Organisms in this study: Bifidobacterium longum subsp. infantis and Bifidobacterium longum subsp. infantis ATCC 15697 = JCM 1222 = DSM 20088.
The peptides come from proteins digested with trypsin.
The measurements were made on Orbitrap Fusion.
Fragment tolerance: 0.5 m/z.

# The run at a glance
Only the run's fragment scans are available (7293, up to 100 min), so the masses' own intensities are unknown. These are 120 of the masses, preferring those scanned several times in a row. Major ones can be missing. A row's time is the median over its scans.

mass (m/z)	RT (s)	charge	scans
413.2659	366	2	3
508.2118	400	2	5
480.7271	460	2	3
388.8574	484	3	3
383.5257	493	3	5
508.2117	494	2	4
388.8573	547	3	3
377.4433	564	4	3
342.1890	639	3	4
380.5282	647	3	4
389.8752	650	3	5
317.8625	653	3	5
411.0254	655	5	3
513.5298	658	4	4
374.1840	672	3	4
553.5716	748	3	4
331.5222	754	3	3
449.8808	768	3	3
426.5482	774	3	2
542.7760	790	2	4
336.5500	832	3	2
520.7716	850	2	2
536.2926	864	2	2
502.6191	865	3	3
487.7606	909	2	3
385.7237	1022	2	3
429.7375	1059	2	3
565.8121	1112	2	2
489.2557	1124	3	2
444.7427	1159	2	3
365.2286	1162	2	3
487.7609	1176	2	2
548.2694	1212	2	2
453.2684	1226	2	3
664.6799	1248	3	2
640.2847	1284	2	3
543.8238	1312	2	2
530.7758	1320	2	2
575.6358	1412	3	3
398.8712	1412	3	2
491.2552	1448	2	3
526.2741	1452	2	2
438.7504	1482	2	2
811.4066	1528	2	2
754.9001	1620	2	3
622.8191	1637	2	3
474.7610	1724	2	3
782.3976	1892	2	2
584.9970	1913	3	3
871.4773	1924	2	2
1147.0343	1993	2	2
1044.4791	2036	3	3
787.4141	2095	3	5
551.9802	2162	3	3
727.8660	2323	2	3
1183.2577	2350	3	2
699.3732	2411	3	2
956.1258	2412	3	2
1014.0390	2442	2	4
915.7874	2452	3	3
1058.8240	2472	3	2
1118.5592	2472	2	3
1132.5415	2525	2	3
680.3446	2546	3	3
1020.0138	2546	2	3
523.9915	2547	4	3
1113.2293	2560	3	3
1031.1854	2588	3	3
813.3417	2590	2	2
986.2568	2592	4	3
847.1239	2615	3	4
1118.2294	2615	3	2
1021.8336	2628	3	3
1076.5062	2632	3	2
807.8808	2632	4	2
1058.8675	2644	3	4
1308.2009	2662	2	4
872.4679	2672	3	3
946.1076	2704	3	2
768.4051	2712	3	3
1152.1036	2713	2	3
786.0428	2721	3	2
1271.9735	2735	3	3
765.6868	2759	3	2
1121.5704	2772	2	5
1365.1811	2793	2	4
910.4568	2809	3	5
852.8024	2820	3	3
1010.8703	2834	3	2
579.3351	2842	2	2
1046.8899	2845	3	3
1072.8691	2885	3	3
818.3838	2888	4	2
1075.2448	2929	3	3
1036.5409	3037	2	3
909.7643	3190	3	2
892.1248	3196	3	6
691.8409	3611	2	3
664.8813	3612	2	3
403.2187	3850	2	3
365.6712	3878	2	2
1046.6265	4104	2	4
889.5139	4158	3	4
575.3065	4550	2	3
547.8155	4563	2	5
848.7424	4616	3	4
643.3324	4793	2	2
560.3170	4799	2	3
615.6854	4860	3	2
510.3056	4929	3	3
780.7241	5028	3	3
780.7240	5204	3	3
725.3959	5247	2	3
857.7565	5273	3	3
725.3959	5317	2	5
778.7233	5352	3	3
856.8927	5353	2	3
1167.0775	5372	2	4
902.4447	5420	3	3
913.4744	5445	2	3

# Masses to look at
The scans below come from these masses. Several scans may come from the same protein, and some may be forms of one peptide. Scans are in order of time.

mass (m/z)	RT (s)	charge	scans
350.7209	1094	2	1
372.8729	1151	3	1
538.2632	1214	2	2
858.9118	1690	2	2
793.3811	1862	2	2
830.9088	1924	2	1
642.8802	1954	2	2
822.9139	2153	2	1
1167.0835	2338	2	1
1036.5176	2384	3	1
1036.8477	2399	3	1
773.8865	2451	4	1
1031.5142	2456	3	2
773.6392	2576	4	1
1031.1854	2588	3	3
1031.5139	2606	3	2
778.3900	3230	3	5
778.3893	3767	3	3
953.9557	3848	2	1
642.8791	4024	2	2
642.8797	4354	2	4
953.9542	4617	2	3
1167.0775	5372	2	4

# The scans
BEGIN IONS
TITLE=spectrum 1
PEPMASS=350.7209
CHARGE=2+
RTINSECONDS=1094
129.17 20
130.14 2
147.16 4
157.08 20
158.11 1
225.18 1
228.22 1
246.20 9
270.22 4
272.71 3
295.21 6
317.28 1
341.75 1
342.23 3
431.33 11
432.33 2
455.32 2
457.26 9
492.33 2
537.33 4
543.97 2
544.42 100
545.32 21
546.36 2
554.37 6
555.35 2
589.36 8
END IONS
Fragment assignments:
| m/z | ion |
|---|---|
| 129.17 | a2 or y1-H2O |
| 147.16 | y1 |
| 157.08 | b2 |
| 246.20 | y2 |
| 270.22 | b3 |
| 272.71 | y5^2 |
| 317.28 | y3 |
| 431.33 | y4 |
| 432.33 | y4 iso1 |
| 455.32 | b5 |
| 537.33 | b6-NH3 |
| 544.42 | y5 |
| 545.32 | y5 iso1 |
| 554.37 | b6 |
| 555.35 | b6 iso1 |
ID: GVLNAVK, 99%

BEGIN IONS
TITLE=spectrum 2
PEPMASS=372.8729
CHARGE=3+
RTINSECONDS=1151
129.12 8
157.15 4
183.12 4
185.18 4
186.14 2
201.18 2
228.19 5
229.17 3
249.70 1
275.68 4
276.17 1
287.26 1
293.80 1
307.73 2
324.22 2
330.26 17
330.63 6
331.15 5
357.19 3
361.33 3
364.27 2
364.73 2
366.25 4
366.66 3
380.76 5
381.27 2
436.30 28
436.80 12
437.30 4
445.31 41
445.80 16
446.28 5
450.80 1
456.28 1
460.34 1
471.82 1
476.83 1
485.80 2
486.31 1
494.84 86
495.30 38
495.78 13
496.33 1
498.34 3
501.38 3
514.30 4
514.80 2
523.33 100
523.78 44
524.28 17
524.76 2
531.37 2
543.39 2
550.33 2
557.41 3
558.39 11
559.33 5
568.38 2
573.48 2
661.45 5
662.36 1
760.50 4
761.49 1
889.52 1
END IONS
Fragment assignments:
| m/z | ion |
|---|---|
| 228.19 | b3 |
| 330.26 | y8^3 |
| 357.19 | b4 |
| 361.33 | y3 |
| 380.76 | y6^2 |
| 436.30 | y7-H2O^2 |
| 445.31 | y7^2 |
| 494.84 | y8^2 |
| 498.34 | y4 |
| 523.33 | y9^2 |
| 661.45 | y5 |
| 662.36 | y5 iso1 |
| 760.50 | y6 |
| 761.49 | y6 iso1 |
ID: AGVEVYHTLK, 99%

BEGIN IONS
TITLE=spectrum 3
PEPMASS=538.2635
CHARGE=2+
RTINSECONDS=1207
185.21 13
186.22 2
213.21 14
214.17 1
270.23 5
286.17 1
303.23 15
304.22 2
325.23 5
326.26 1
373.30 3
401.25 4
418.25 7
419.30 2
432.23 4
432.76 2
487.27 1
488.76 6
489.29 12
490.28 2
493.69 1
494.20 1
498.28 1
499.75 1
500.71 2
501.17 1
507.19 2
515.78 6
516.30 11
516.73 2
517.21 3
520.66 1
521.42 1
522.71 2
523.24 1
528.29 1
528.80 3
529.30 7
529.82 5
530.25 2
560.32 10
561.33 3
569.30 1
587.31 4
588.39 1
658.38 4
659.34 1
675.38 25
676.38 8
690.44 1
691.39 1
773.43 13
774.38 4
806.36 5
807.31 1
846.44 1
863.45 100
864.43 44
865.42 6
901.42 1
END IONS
Fragment assignments:
| m/z | ion |
|---|---|
| 185.21 | a2 |
| 213.21 | b2 |
| 270.23 | b3 |
| 303.23 | y2 |
| 373.30 | a4 |
| 418.25 | y3 |
| 419.30 | y3 iso1 |
| 432.23 | y8^2 |
| 488.76 | y9^2 |
| 489.29 | y4 |
| 490.28 | y4 iso1 |
| 516.30 | b5 |
| 529.30 | p-H2O^2 |
| 560.32 | y5 |
| 561.33 | y5 iso1 |
| 587.31 | b6 |
| 588.39 | b6 iso1 |
| 658.38 | b7 |
| 659.34 | b7 iso1 |
| 675.38 | y6 |
| 676.38 | y6 iso1 |
| 773.43 | b8 |
| 774.38 | b8 iso1 |
| 806.36 | y7 |
| 807.31 | y7 iso1 |
| 863.45 | y8 |
| 864.43 | y8 iso1 |
ID: VIGMDAADQR, 99%

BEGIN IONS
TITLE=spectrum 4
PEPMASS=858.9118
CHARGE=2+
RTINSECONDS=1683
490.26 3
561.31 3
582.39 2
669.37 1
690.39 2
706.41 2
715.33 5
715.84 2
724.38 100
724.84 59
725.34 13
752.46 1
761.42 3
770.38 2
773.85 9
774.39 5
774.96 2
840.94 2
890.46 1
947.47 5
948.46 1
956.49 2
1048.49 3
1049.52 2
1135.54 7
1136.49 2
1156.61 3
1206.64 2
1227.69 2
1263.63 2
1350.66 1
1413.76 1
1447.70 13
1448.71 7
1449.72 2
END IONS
Fragment assignments:
| m/z | ion |
|---|---|
| 490.26 | y3 |
| 561.31 | y4 |
| 582.39 | b7 |
| 669.37 | b8 |
| 690.39 | y5 |
| 715.33 | y14-H2O^2 |
| 724.38 | y14^2 |
| 752.46 | b9-H2O |
| 761.42 | y6 |
| 773.85 | y15^2 |
| 890.46 | y7 |
| 947.47 | y8 |
| 948.46 | y8 iso1 |
| 956.49 | b11 |
| 1048.49 | y9 |
| 1049.52 | y9 iso1 |
| 1135.54 | y10 |
| 1136.49 | y10 iso1 |
| 1156.61 | b13 |
| 1413.76 | b15 |
| 1447.70 | y14 |
| 1448.71 | y14 iso1 |
ID: GLVPSGASTGEAEAWER, 99%

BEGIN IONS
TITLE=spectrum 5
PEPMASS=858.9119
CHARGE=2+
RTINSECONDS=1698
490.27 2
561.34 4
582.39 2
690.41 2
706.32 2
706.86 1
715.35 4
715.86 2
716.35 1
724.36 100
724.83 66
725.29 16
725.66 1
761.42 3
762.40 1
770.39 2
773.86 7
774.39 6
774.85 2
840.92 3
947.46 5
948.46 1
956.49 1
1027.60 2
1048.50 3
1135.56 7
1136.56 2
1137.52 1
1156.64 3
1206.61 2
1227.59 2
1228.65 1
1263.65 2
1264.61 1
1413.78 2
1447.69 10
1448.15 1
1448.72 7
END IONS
Same precursor as scan 4 and at about the same time. Recurring here: that scan's y5, y6, y8, y9, y10, y14, y14^2 and y15^2.
Fragment assignments:
| m/z | ion |
|---|---|
| 490.27 | y3 |
| 561.34 | y4 |
| 582.39 | b7 |
| 690.41 | y5 |
| 715.35 | y14-H2O^2 |
| 724.36 | y14^2 |
| 761.42 | y6 |
| 762.40 | y6 iso1 |
| 773.86 | y15^2 |
| 947.46 | y8 |
| 948.46 | y8 iso1 |
| 956.49 | b11 |
| 1027.60 | b12 |
| 1048.50 | y9 |
| 1135.56 | y10 |
| 1136.56 | y10 iso1 |
| 1156.64 | b13 |
| 1206.61 | y11 |
| 1227.59 | b14 |
| 1228.65 | b14 iso1 |
| 1447.69 | y14 |
ID: GLVPSGASTGEAEAWER, 99%

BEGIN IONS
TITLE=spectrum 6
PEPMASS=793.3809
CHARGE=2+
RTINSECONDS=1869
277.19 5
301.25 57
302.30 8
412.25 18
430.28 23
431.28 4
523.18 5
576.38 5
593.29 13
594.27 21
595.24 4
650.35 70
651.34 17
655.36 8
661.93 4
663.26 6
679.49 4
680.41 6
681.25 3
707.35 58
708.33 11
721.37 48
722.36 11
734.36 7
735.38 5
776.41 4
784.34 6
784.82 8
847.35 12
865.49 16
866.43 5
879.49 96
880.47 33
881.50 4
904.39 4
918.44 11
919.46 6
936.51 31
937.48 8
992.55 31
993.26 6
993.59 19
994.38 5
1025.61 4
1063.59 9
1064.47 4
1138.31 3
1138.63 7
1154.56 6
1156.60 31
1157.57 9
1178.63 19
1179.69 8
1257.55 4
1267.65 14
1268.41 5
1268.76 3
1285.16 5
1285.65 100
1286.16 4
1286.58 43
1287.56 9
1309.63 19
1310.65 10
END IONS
Fragment assignments:
| m/z | ion |
|---|---|
| 277.19 | b2 |
| 301.25 | y3 |
| 412.25 | y4-H2O |
| 430.28 | y4 |
| 431.28 | y4 iso1 |
| 523.18 | b4 |
| 593.29 | y5 |
| 594.27 | b5 |
| 595.24 | b5 iso1 |
| 650.35 | y6 |
| 651.34 | y6 iso1 |
| 655.36 | y13^2 |
| 679.49 | a6 |
| 707.35 | b6 |
| 708.33 | b6 iso1 |
| 721.37 | y7 |
| 722.36 | y7 iso1 |
| 776.41 | b7-H2O |
| 784.34 | p-H2O^2 |
| 865.49 | b8 |
| 866.43 | b8 iso1 |
| 879.49 | y9 |
| 880.47 | y9 iso1 |
| 918.44 | b9-H2O |
| 919.46 | b9-H2O iso1 |
| 936.51 | b9 |
| 937.48 | b9 iso1 |
| 992.55 | y10 |
| 1063.59 | y11 |
| 1064.47 | y11 iso1 |
| 1138.63 | b11-H2O |
| 1156.60 | b11 |
| 1157.57 | b11 iso1 |
| 1178.63 | y12 |
| 1179.69 | y12 iso1 |
| 1257.55 | a12 |
| 1267.65 | b12-H2O |
| 1285.65 | b12 |
| 1309.63 | y13 |
| 1310.65 | y13 iso1 |
ID: YIMDAISAAGYEPGK, 99%

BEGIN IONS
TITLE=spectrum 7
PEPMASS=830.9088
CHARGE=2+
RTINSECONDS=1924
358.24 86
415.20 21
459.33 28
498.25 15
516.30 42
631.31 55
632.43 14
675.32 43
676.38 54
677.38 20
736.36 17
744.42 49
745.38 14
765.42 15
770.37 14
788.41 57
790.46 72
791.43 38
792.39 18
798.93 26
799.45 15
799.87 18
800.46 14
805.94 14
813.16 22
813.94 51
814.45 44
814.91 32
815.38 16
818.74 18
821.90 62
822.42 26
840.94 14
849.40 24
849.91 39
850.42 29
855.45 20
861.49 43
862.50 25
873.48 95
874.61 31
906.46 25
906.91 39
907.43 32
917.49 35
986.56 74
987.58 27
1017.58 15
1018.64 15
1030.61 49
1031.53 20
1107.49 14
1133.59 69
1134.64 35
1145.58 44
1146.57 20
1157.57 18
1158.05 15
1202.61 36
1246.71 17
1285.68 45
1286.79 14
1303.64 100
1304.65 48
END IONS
Fragment assignments:
| m/z | ion |
|---|---|
| 358.24 | y3 |
| 415.20 | b4 |
| 459.33 | y4 |
| 498.25 | y5-H2O |
| 516.30 | y5 |
| 631.31 | y6 |
| 632.43 | y6 iso1 |
| 675.32 | b6 |
| 744.42 | y7 |
| 745.38 | y7 iso1 |
| 770.37 | b7-H2O |
| 788.41 | b7 |
| 821.90 | p-H2O^2 |
| 855.45 | y8-H2O |
| 873.48 | y8 |
| 874.61 | y8 iso1 |
| 917.49 | b8 |
| 986.56 | y9 |
| 987.58 | y9 iso1 |
| 1030.61 | b9 |
| 1031.53 | b9 iso1 |
| 1133.59 | y10 |
| 1134.64 | y10 iso1 |
| 1145.58 | b10 |
| 1146.57 | b10 iso1 |
| 1202.61 | b11 |
| 1246.71 | y11 |
| 1285.68 | b12-H2O |
| 1286.79 | b12-H2O iso1 |
| 1303.64 | b12 |
| 1304.65 | b12 iso1 |
ID: ALDDLM[Oxidation]IELDGTPNK, 99%

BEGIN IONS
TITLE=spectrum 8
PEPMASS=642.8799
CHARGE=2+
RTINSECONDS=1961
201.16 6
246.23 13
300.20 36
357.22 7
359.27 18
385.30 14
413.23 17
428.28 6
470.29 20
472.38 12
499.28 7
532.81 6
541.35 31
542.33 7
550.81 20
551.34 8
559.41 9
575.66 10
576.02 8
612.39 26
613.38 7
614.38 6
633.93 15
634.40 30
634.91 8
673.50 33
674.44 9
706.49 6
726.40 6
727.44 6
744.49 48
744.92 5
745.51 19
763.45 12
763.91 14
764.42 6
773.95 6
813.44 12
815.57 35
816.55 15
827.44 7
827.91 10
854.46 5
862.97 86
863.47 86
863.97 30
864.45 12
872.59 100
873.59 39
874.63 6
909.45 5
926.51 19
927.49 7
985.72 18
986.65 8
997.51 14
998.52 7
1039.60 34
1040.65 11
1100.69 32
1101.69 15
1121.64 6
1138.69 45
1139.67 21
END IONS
Fragment assignments:
| m/z | ion |
|---|---|
| 246.23 | y2 |
| 300.20 | b3 |
| 359.27 | y3 |
| 385.30 | a4 |
| 413.23 | b4 |
| 470.29 | b5 |
| 472.38 | y4 |
| 541.35 | b6 |
| 550.81 | y11^2 |
| 559.41 | y5 |
| 612.39 | b7 |
| 613.38 | b7 iso1 |
| 633.93 | p-H2O^2 |
| 673.50 | y6 |
| 674.44 | y6 iso1 |
| 726.40 | b8 |
| 727.44 | y7-NH3 |
| 744.49 | y7 |
| 813.44 | b9 |
| 815.57 | y8 |
| 816.55 | y8 iso1 |
| 854.46 | y9-H2O |
| 872.59 | y9 |
| 873.59 | y9 iso1 |
| 909.45 | b10-NH3 |
| 926.51 | b10 |
| 927.49 | b10 iso1 |
| 985.72 | y10 |
| 986.65 | y10 iso1 |
| 1039.60 | b11 |
| 1040.65 | b11 iso1 |
| 1100.69 | y11 |
| 1101.69 | y11 iso1 |
| 1121.64 | b12-NH3 |
| 1138.69 | b12 |
| 1139.67 | b12 iso1 |
ID: AIDLGAANSLLVK, 90% / GIELGAANSLLVK, 10%
More than one peptide fits the precursor and some of the fragments.

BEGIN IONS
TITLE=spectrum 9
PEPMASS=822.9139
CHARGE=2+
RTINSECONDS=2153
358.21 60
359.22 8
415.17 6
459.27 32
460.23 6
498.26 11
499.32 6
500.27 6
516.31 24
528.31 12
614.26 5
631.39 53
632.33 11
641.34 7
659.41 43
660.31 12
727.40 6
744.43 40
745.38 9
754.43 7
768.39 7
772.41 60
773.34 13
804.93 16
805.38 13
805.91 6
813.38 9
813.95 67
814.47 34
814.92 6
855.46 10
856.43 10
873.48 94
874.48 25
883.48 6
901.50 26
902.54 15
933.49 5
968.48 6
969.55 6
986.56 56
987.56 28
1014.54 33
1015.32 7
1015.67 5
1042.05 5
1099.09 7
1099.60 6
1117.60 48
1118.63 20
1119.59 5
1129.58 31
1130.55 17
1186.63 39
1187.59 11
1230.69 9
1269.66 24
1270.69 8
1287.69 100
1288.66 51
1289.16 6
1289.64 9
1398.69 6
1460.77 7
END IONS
Relative to scan 7, this peptide measures about 15.99 Da lighter. Shared peaks include scan 7's b4, y3, y4, y5, y6, y7, y8 and y9. Shifted by that mass: scan 7's b6 to 659.41, b7 to 772.41, b8 to 901.50, b9 to 1014.54, b10 to 1129.58.
Fragment assignments:
| m/z | ion |
|---|---|
| 358.21 | y3 |
| 359.22 | y3 iso1 |
| 415.17 | b4 |
| 459.27 | y4 |
| 460.23 | y4 iso1 |
| 498.26 | y5-H2O |
| 500.27 | a5 |
| 516.31 | y5 |
| 528.31 | b5 |
| 614.26 | y6-NH3 |
| 631.39 | y6 |
| 632.33 | y6 iso1 |
| 641.34 | b6-H2O |
| 659.41 | b6 |
| 660.31 | b6 iso1 |
| 727.40 | y7-NH3 |
| 744.43 | y7 |
| 745.38 | y7 iso1 |
| 754.43 | b7-H2O |
| 772.41 | b7 |
| 773.34 | b7 iso1 |
| 813.95 | p-H2O^2 |
| 855.46 | y8-H2O |
| 856.43 | y8-NH3 |
| 873.48 | y8 |
| 874.48 | y8 iso1 |
| 883.48 | b8-H2O |
| 901.50 | b8 |
| 902.54 | b8 iso1 |
| 968.48 | y9-H2O |
| 969.55 | y9-NH3 |
| 986.56 | y9 |
| 987.56 | y9 iso1 |
| 1014.54 | b9 |
| 1099.60 | y10-H2O |
| 1117.60 | y10 |
| 1118.63 | y10 iso1 |
| 1129.58 | b10 |
| 1130.55 | b10 iso1 |
| 1186.63 | b11 |
| 1187.59 | b11 iso1 |
| 1230.69 | y11 |
| 1269.66 | b12-H2O |
| 1270.69 | b12-H2O iso1 |
| 1287.69 | b12 |
| 1288.66 | b12 iso1 |
| 1460.77 | y13 |
ID: ALDDLMIELDGTPNK, 99%

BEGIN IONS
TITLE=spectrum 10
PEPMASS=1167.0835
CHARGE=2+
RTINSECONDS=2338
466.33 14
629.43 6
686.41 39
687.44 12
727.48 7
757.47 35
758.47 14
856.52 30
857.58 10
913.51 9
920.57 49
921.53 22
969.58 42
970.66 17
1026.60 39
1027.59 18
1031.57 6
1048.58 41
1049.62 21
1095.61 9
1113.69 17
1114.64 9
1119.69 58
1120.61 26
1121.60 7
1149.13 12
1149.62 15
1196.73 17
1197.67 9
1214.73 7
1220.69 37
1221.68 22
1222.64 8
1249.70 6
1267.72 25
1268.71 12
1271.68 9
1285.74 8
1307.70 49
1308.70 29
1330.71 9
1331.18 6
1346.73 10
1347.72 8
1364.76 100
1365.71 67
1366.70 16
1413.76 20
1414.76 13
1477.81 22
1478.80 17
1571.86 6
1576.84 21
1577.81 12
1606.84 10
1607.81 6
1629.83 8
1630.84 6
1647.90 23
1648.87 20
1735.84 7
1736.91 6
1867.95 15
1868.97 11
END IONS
Fragment assignments:
| m/z | ion |
|---|---|
| 466.33 | y4 |
| 629.43 | y5 |
| 686.41 | y6 |
| 687.44 | y6 iso1 |
| 727.48 | b6 |
| 757.47 | y7 |
| 758.47 | y7 iso1 |
| 856.52 | b7 |
| 857.58 | b7 iso1 |
| 920.57 | y8 |
| 921.53 | y8 iso1 |
| 969.58 | b8 |
| 970.66 | b8 iso1 |
| 1026.60 | b9 |
| 1027.59 | b9 iso1 |
| 1031.57 | y9-NH3 |
| 1048.58 | y9 |
| 1049.62 | y9 iso1 |
| 1095.61 | b10-H2O |
| 1113.69 | b10 |
| 1114.64 | b10 iso1 |
| 1119.69 | y10 |
| 1120.61 | y10 iso1 |
| 1196.73 | b11-H2O |
| 1197.67 | b11-H2O iso1 |
| 1214.73 | b11 |
| 1220.69 | y11 |
| 1221.68 | y11 iso1 |
| 1267.72 | b12-H2O |
| 1268.71 | b12-H2O iso1 |
| 1285.74 | b12 |
| 1307.70 | y12 |
| 1308.70 | y12 iso1 |
| 1346.73 | y13-H2O |
| 1364.76 | y13 |
| 1365.71 | y13 iso1 |
| 1413.76 | b13 |
| 1414.76 | b13 iso1 |
| 1477.81 | y14 |
| 1478.80 | y14 iso1 |
| 1576.84 | b14 |
| 1577.81 | b14 iso1 |
| 1606.84 | y15 |
| 1607.81 | y15 iso1 |
| 1629.83 | b15-H2O |
| 1647.90 | b15 |
| 1648.87 | b15 iso1 |
| 1735.84 | y16 |
| 1736.91 | y16 iso1 |
| 1867.95 | b17 |
| 1868.97 | b17 iso1 |
ID: LLEIEEELGSTAQYAGYTAFK, 99%

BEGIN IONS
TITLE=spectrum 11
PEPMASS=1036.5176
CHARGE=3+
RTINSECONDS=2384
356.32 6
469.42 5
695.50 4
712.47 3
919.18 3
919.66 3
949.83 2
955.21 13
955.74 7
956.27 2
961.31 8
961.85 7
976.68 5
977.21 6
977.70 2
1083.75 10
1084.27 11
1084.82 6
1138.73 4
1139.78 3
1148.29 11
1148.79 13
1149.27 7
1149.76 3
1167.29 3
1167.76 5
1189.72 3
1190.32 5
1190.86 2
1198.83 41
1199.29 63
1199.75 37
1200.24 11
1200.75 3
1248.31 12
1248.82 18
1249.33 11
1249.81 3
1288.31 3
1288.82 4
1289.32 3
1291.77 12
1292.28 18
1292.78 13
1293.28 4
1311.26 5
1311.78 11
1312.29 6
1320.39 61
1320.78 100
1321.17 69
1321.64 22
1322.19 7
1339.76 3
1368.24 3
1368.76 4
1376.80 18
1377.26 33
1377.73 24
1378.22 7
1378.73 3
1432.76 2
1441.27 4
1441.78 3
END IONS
Fragment assignments:
| m/z | ion |
|---|---|
| 356.32 | b3 |
| 469.42 | b4 |
| 712.47 | b7 |
| 919.18 | y17^2 |
| 976.68 | y18^2 |
| 1083.75 | y20^2 |
| 1148.29 | y21^2 |
| 1198.83 | y22^2 |
| 1248.31 | y23^2 |
| 1291.77 | y24^2 |
| 1320.39 | y25^2 |
| 1339.76 | y12 |
| 1376.80 | y26^2 |
ID: LNQIGSVTETLDAIELATANGYTSM[Oxidation]VSHR, 90%

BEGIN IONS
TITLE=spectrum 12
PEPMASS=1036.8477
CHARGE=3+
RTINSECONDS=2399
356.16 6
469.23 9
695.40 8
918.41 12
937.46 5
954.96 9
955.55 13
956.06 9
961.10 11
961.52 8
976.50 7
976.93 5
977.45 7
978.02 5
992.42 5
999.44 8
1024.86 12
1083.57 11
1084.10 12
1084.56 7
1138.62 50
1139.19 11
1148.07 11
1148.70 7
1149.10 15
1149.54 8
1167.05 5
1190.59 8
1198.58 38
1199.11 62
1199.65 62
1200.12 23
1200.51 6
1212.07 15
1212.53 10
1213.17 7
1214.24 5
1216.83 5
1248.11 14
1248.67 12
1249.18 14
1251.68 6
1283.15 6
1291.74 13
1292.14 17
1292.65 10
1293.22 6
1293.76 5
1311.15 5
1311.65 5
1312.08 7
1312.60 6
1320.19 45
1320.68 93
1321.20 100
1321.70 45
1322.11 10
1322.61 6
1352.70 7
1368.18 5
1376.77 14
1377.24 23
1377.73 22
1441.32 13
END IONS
Fragment assignments:
| m/z | ion |
|---|---|
| 356.16 | b3 |
| 469.23 | b4 |
| 695.40 | b7-NH3 |
| 918.41 | y26^3 |
| 961.10 | y27^3 |
| 976.50 | y18^2 |
| 1083.57 | y20^2 |
| 1139.19 | y21-H2O^2 |
| 1148.07 | y21^2 |
| 1149.54 | y10-H2O |
| 1198.58 | y22^2 |
| 1248.11 | y23^2 |
| 1291.74 | y24^2 |
| 1311.15 | y25-H2O^2 |
| 1320.19 | y25^2 |
| 1376.77 | y26^2 |
ID: LNQIGSVTETLDAIELATANGYTSM[Oxidation]VSHR as its M+1 isotope, 50% / LNQIGSVTETLDAIELATAN[Deamidated]GYTSM[Oxidation]VSHR, 15%
Deamidation and a 13C precursor both add about 1 Da.

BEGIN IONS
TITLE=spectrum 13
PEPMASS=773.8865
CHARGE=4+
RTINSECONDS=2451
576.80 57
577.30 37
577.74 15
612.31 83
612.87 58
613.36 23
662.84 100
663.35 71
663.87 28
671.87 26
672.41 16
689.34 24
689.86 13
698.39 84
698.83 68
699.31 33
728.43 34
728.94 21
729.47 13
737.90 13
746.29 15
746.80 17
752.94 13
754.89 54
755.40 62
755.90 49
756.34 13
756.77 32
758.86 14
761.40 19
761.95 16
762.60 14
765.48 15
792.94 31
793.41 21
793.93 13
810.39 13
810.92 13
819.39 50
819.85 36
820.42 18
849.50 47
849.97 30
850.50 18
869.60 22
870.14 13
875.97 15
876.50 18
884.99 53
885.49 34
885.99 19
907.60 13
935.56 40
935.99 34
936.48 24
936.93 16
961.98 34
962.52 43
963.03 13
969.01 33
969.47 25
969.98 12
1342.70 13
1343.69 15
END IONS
Fragment assignments:
| m/z | ion |
|---|---|
| 612.31 | y11^2 or y5-NH3 |
| 728.43 | b14^2 |
| 754.89 | y14^2 |
| 792.94 | b15^2 |
| 819.39 | y15^2 |
| 849.50 | b16^2 |
| 875.97 | y16^2 or b17-H2O^2 |
| 884.99 | b17^2 |
| 935.56 | b18^2 |
| 969.01 | y18^2 |
| 1342.70 | b13 |
ID: LNQIGSVTETLDAIELATAN[Deamidated]GYTSMVSHR, 75%

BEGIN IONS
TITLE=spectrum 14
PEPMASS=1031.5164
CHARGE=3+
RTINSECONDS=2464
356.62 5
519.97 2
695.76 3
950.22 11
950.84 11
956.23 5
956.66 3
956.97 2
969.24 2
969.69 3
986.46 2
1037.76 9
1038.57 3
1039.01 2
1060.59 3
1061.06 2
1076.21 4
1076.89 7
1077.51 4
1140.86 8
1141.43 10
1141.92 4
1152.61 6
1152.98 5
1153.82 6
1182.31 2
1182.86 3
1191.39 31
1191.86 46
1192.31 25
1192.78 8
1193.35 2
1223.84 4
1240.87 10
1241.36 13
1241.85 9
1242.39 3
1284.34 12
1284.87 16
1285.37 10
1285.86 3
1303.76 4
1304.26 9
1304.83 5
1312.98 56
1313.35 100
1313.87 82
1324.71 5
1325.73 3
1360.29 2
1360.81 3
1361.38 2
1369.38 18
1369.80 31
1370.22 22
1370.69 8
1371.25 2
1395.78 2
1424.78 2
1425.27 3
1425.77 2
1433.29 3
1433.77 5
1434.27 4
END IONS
Against scan 11, the neutral mass is about 15.00 Da lighter. Shifted by that mass, divided by the ion's charge: that scan's y18^2 to 969.24, y20^2 to 1076.21, y21^2 to 1140.86, y22^2 to 1191.39, y23^2 to 1240.87.
Fragment assignments:
| m/z | ion |
|---|---|
| 969.24 | y18^2 |
| 1037.76 | y9 |
| 1038.57 | y9 iso1 |
| 1076.21 | y20^2 |
| 1140.86 | y21^2 |
| 1152.61 | y10 |
| 1191.39 | y22^2 |
| 1240.87 | y23^2 |
| 1284.34 | y24^2 |
| 1312.98 | y25^2 |
| 1369.38 | y26^2 |
| 1395.78 | y13 |
| 1433.29 | y27^2 |
ID: LNQIGSVTETLDAIELATAN[Deamidated]GYTSMVSHR, 70%

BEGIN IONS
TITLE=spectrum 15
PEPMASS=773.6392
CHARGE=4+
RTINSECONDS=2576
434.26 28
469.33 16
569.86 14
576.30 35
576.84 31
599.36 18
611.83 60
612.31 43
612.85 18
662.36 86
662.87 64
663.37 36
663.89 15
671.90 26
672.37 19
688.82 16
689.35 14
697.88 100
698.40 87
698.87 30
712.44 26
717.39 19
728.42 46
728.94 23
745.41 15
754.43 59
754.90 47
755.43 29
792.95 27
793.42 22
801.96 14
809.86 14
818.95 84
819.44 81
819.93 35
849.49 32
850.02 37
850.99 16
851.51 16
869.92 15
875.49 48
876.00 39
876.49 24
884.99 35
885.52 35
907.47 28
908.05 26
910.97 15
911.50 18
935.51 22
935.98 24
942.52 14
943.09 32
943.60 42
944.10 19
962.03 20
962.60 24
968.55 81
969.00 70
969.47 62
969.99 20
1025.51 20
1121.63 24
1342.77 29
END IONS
Against scan 11, the neutral mass is about 16.00 Da lighter. Shared peaks include scan 11's b4 and b7. Shifted by that mass, divided by the ion's charge: that scan's y17^2 to 910.97, y18^2 to 968.55.
Fragment assignments:
| m/z | ion |
|---|---|
| 469.33 | b4 |
| 576.30 | y10^2 |
| 611.83 | y11^2 |
| 662.36 | y12^2 |
| 697.88 | y13^2 |
| 712.44 | b7 |
| 728.42 | b14^2 |
| 754.43 | y14^2 |
| 792.95 | b15^2 |
| 818.95 | y15^2 |
| 849.49 | b16^2 |
| 875.49 | y16^2 |
| 884.99 | b17^2 |
| 910.97 | y17^2 |
| 935.98 | b18^2 |
| 942.52 | b9 |
| 962.03 | b19-H2O^2 |
| 968.55 | y18^2 |
| 1342.77 | b13 |
ID: LNQIGSVTETLDAIELATANGYTSMVSHR, 90%

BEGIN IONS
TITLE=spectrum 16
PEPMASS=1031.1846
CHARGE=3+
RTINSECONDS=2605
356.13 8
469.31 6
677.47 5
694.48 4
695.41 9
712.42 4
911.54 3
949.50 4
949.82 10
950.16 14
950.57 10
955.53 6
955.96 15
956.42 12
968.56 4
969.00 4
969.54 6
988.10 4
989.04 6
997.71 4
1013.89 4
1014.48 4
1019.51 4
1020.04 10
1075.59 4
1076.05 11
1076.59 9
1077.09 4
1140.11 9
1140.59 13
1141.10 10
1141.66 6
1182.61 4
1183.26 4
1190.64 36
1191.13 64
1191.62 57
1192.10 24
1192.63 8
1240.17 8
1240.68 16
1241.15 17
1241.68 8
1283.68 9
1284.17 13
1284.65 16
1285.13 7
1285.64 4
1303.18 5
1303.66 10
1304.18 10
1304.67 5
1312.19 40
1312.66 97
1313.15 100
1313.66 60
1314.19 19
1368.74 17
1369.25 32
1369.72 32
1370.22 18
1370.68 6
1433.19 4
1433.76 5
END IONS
The same neutral mass as scan 15, at another charge and at about the same time. The peaks in common include that scan's b4, b7 and y18^2.
Fragment assignments:
| m/z | ion |
|---|---|
| 356.13 | b3 |
| 469.31 | b4 |
| 694.48 | b7-H2O |
| 695.41 | b7-NH3 |
| 712.42 | b7 |
| 968.56 | y18^2 |
| 1075.59 | y20^2 |
| 1140.11 | y21^2 |
| 1190.64 | y22^2 |
| 1240.17 | y23^2 |
| 1283.68 | y24^2 |
| 1303.18 | y25-H2O^2 |
| 1312.19 | y25^2 |
| 1368.74 | y26^2 |
ID: LNQIGSVTETLDAIELATANGYTSMVSHR, 90%

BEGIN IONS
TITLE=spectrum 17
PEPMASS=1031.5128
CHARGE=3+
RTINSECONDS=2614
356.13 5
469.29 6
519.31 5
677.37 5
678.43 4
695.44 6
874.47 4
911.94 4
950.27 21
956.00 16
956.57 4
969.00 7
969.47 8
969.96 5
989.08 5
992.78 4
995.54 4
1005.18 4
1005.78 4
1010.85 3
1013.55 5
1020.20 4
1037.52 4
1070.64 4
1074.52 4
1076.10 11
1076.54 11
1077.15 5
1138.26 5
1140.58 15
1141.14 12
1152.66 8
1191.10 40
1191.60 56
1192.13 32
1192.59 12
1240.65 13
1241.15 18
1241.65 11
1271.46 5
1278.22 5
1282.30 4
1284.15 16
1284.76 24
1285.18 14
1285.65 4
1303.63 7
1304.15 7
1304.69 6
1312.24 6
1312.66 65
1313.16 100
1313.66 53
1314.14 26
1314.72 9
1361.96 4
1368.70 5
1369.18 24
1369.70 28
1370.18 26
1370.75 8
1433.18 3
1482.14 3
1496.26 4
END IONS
Against scan 16, this peptide measures about 0.98 Da heavier. The peaks in common include scan 16's b4, y18^2, y21^2, y22^2, y23^2, y24^2, y25^2 and y26^2.
Fragment assignments:
| m/z | ion |
|---|---|
| 356.13 | b3 |
| 469.29 | b4 |
| 519.31 | y9^2 |
| 695.44 | b7-NH3 |
| 956.00 | y27^3 |
| 969.00 | y18^2 |
| 1037.52 | y9 |
| 1076.10 | y20^2 |
| 1140.58 | y21^2 |
| 1152.66 | y10 |
| 1191.10 | y22^2 |
| 1240.65 | y23^2 |
| 1271.46 | b12 |
| 1284.15 | y24^2 |
| 1312.66 | y25^2 |
| 1369.18 | y26^2 |
| 1433.18 | y27^2 |
ID: LNQIGSVTETLDAIELATAN[Deamidated]GYTSMVSHR, 85%

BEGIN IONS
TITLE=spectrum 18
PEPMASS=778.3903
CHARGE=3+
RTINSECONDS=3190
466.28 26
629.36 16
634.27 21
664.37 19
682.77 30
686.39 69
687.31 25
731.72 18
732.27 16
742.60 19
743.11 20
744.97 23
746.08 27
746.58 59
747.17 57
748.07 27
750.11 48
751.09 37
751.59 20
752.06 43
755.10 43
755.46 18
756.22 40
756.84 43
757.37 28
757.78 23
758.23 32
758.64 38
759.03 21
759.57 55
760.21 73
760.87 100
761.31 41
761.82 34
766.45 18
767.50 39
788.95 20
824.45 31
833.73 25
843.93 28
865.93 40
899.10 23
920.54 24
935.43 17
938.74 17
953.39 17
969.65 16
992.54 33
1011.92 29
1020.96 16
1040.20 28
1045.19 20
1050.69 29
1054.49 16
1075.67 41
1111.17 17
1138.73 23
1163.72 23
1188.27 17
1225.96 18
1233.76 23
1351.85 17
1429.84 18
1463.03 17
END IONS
The same neutral mass as scan 10, in a different charge state, but 14 min later. The peaks in common include scan 10's b8, y4, y5, y6 and y8.
Fragment assignments:
| m/z | ion |
|---|---|
| 466.28 | y4 |
| 629.36 | y5 |
| 682.77 | y13^2 |
| 686.39 | y6 |
| 687.31 | y6 iso1 |
| 788.95 | b14^2 |
| 824.45 | b15^2 |
| 843.93 | b16-H2O^2 |
| 920.54 | y8 |
| 969.65 | b8 |
| 1020.96 | b19^2 |
| 1054.49 | y19^2 |
ID: LLEIEEELGSTAQYAGYTAFK, 90%

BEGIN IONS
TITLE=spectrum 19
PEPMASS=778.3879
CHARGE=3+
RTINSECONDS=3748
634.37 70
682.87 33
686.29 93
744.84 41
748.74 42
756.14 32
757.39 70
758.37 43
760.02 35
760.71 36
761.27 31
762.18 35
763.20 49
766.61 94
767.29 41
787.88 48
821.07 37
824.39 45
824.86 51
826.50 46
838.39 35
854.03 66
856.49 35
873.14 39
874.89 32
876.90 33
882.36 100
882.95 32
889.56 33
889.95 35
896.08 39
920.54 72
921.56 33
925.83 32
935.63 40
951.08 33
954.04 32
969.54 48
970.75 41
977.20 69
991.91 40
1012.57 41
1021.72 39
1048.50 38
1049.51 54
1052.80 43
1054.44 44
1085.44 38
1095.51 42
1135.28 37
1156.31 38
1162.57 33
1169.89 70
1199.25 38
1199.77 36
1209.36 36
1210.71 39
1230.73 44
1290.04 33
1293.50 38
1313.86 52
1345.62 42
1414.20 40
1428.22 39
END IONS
Same precursor as scan 18, but 9 min later. Recurring here: that scan's b8, b15^2, y6, y8 and y13^2.
Fragment assignments:
| m/z | ion |
|---|---|
| 682.87 | y13^2 |
| 686.29 | y6 |
| 757.39 | y7 |
| 758.37 | y7 iso1 |
| 824.39 | b15^2 |
| 856.49 | b7 |
| 920.54 | y8 |
| 921.56 | y8 iso1 |
| 969.54 | b8 |
| 1048.50 | y9 |
ID: LLEIEEELGSTAQYAGYTAFK, 90%

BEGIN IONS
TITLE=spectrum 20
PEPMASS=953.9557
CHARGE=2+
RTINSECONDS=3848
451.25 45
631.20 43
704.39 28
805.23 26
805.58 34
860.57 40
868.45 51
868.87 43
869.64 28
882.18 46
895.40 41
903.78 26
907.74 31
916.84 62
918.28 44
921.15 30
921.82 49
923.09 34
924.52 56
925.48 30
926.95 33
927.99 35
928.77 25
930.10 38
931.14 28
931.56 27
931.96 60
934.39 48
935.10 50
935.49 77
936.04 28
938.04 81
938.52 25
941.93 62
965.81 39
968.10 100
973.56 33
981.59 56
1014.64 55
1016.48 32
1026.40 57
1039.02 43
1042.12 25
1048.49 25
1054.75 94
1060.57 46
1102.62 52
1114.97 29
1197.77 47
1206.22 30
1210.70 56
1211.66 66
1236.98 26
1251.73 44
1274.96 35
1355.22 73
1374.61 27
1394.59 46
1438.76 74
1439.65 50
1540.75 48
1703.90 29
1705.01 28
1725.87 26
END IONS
Fragment assignments:
| m/z | ion |
|---|---|
| 451.25 | b5-H2O |
| 704.39 | y7 |
| 805.58 | y8 |
| 860.57 | b8 |
| 868.45 | y16^2 |
| 934.39 | y9 |
| 973.56 | b9 |
| 1102.62 | b10 |
| 1210.70 | y11 |
| 1438.76 | y13 |
| 1439.65 | y13 iso1 |
| 1703.90 | b16 |
| 1705.01 | b16 iso1 |
ID: GNPTVEVYLETEDGAQGK, 99%

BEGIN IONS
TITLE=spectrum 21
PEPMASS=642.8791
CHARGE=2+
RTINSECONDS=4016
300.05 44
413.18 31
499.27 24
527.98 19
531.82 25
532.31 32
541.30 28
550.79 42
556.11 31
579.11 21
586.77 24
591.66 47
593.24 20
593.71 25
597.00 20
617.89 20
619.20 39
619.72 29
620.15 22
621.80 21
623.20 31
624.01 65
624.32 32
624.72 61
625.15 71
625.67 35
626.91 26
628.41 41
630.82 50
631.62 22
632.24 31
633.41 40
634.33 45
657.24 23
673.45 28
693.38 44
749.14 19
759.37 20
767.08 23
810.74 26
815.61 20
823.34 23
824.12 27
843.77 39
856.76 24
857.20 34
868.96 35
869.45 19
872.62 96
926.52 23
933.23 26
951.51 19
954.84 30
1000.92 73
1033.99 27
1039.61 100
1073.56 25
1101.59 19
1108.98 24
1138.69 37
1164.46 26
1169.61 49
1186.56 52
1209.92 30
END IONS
The same precursor as scan 8, but 34 min later. Recurring here: that scan's b6, b10, b11, b12, y6, y8, y9 and y11^2.
Fragment assignments:
| m/z | ion |
|---|---|
| 300.05 | b3 |
| 413.18 | b4 |
| 541.30 | b6 |
| 550.79 | y11^2 |
| 634.33 | p-H2O^2 |
| 673.45 | y6 |
| 815.61 | y8 |
| 872.62 | y9 |
| 926.52 | b10 |
| 1039.61 | b11 |
| 1138.69 | b12 |
ID: AIDLGAANSLLVK, 85%

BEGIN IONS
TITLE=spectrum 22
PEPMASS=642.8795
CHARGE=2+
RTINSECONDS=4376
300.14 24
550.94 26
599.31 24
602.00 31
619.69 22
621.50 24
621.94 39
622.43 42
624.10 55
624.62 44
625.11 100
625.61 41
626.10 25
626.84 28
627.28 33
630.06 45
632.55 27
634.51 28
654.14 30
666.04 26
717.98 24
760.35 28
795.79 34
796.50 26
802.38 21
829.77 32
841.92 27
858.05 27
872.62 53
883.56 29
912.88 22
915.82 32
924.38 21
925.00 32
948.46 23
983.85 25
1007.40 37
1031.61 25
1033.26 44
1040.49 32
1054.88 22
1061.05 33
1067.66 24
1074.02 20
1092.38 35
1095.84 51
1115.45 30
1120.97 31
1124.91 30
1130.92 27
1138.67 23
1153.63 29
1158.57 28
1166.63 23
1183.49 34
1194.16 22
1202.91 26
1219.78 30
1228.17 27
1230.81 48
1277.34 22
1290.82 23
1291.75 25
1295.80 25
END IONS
Fragment assignments:
| m/z | ion |
|---|---|
| 300.14 | b3 |
| 796.50 | b9-NH3 |
| 872.62 | y9 |
| 1138.67 | b12 |
ID: GIELGAANSLLVK, 90%

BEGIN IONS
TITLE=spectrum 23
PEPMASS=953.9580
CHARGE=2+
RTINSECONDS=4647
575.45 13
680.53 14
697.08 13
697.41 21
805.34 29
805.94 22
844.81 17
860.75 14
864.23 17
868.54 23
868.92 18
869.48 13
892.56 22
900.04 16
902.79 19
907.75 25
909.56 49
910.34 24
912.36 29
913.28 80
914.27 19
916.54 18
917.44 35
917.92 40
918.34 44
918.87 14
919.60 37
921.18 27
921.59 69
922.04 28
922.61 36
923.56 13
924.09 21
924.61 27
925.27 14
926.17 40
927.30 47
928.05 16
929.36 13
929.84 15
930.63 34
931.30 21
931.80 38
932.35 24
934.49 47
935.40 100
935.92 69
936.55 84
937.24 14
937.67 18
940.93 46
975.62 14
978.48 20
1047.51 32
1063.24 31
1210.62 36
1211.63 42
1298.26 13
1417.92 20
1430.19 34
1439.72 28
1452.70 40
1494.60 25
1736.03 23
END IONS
Same precursor as scan 20, but 13 min later. Recurring here: scan 20's y8, y9, y11 and y16^2.
Fragment assignments:
| m/z | ion |
|---|---|
| 575.45 | y6 |
| 680.53 | b7-NH3 |
| 697.41 | b7 |
| 805.34 | y8 |
| 868.54 | y16^2 |
| 916.54 | y17-H2O^2 or y9-H2O |
| 934.49 | y9 |
| 1047.51 | y10 |
| 1210.62 | y11 |
| 1736.03 | y16 |
ID: GNPTVEVYLETEDGAQGK, 90%

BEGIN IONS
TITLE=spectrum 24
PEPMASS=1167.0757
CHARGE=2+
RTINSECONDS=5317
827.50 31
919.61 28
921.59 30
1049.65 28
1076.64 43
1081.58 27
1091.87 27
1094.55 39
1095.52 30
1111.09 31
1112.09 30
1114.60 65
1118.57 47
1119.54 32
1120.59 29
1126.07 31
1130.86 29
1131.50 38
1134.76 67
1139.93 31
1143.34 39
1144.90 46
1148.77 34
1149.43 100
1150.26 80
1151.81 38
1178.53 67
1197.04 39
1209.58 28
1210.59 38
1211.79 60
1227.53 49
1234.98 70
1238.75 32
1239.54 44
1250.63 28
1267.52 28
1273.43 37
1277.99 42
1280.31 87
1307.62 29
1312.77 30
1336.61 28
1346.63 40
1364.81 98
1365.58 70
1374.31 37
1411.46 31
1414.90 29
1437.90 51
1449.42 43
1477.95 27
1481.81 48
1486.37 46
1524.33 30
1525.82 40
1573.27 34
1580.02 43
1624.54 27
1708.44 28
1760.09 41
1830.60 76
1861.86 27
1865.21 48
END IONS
Same precursor as scan 10, but 50 min later. Shared peaks include that scan's y10, y12, y13 and y14.
Fragment assignments:
| m/z | ion |
|---|---|
| 1119.54 | y10 |
| 1267.52 | b12-H2O |
| 1307.62 | y12 |
| 1364.81 | y13 |
| 1477.95 | y14 |
ID: LLEIEEELGSTAQYAGYTAFK, 90%

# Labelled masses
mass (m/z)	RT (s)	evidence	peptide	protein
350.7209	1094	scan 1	GVLNAVK	eno
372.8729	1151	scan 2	AGVEVYHTLK	eno
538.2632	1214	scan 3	VIGMDAADQR	eno
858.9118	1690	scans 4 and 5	GLVPSGASTGEAEAWER	eno
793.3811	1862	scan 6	YIMDAISAAGYEPGK	eno
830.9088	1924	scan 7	ALDDLM[Oxidation]IELDGTPNK	eno
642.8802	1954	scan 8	AIDLGAANSLLVK	eno
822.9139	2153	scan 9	ALDDLMIELDGTPNK	eno
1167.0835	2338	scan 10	LLEIEEELGSTAQYAGYTAFK	eno
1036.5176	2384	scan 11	LNQIGSVTETLDAIELATANGYTSM[Oxidation]VSHR	eno
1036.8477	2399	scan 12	LNQIGSVTETLDAIELATANGYTSM[Oxidation]VSHR as its M+1 isotope (only a guess)	eno, if the peptide is right
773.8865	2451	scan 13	LNQIGSVTETLDAIELATAN[Deamidated]GYTSMVSHR (uncertain)	eno, if the peptide is right
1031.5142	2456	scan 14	LNQIGSVTETLDAIELATAN[Deamidated]GYTSMVSHR (uncertain)	eno, if the peptide is right
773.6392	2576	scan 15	LNQIGSVTETLDAIELATANGYTSMVSHR	eno
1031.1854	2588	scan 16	LNQIGSVTETLDAIELATANGYTSMVSHR	eno
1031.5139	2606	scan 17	LNQIGSVTETLDAIELATAN[Deamidated]GYTSMVSHR	eno
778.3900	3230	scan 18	LLEIEEELGSTAQYAGYTAFK	eno
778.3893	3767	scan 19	LLEIEEELGSTAQYAGYTAFK	eno
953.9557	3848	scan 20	GNPTVEVYLETEDGAQGK	eno
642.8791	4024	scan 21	AIDLGAANSLLVK	eno
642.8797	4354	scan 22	GIELGAANSLLVK	a variant or close relative of eno
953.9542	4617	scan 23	GNPTVEVYLETEDGAQGK	eno
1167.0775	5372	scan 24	LLEIEEELGSTAQYAGYTAFK	eno

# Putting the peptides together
- Scans 1, 2, 3, 4, 5, 6, 7, 8, 9, 10, 11, 15, 16, 17, 18, 19, 20, 21, 22, 23 and 24: 11 peptides of Enolase (eno, B7GTK2) or of its close relatives. Scans 12, 13 and 14 may belong here too.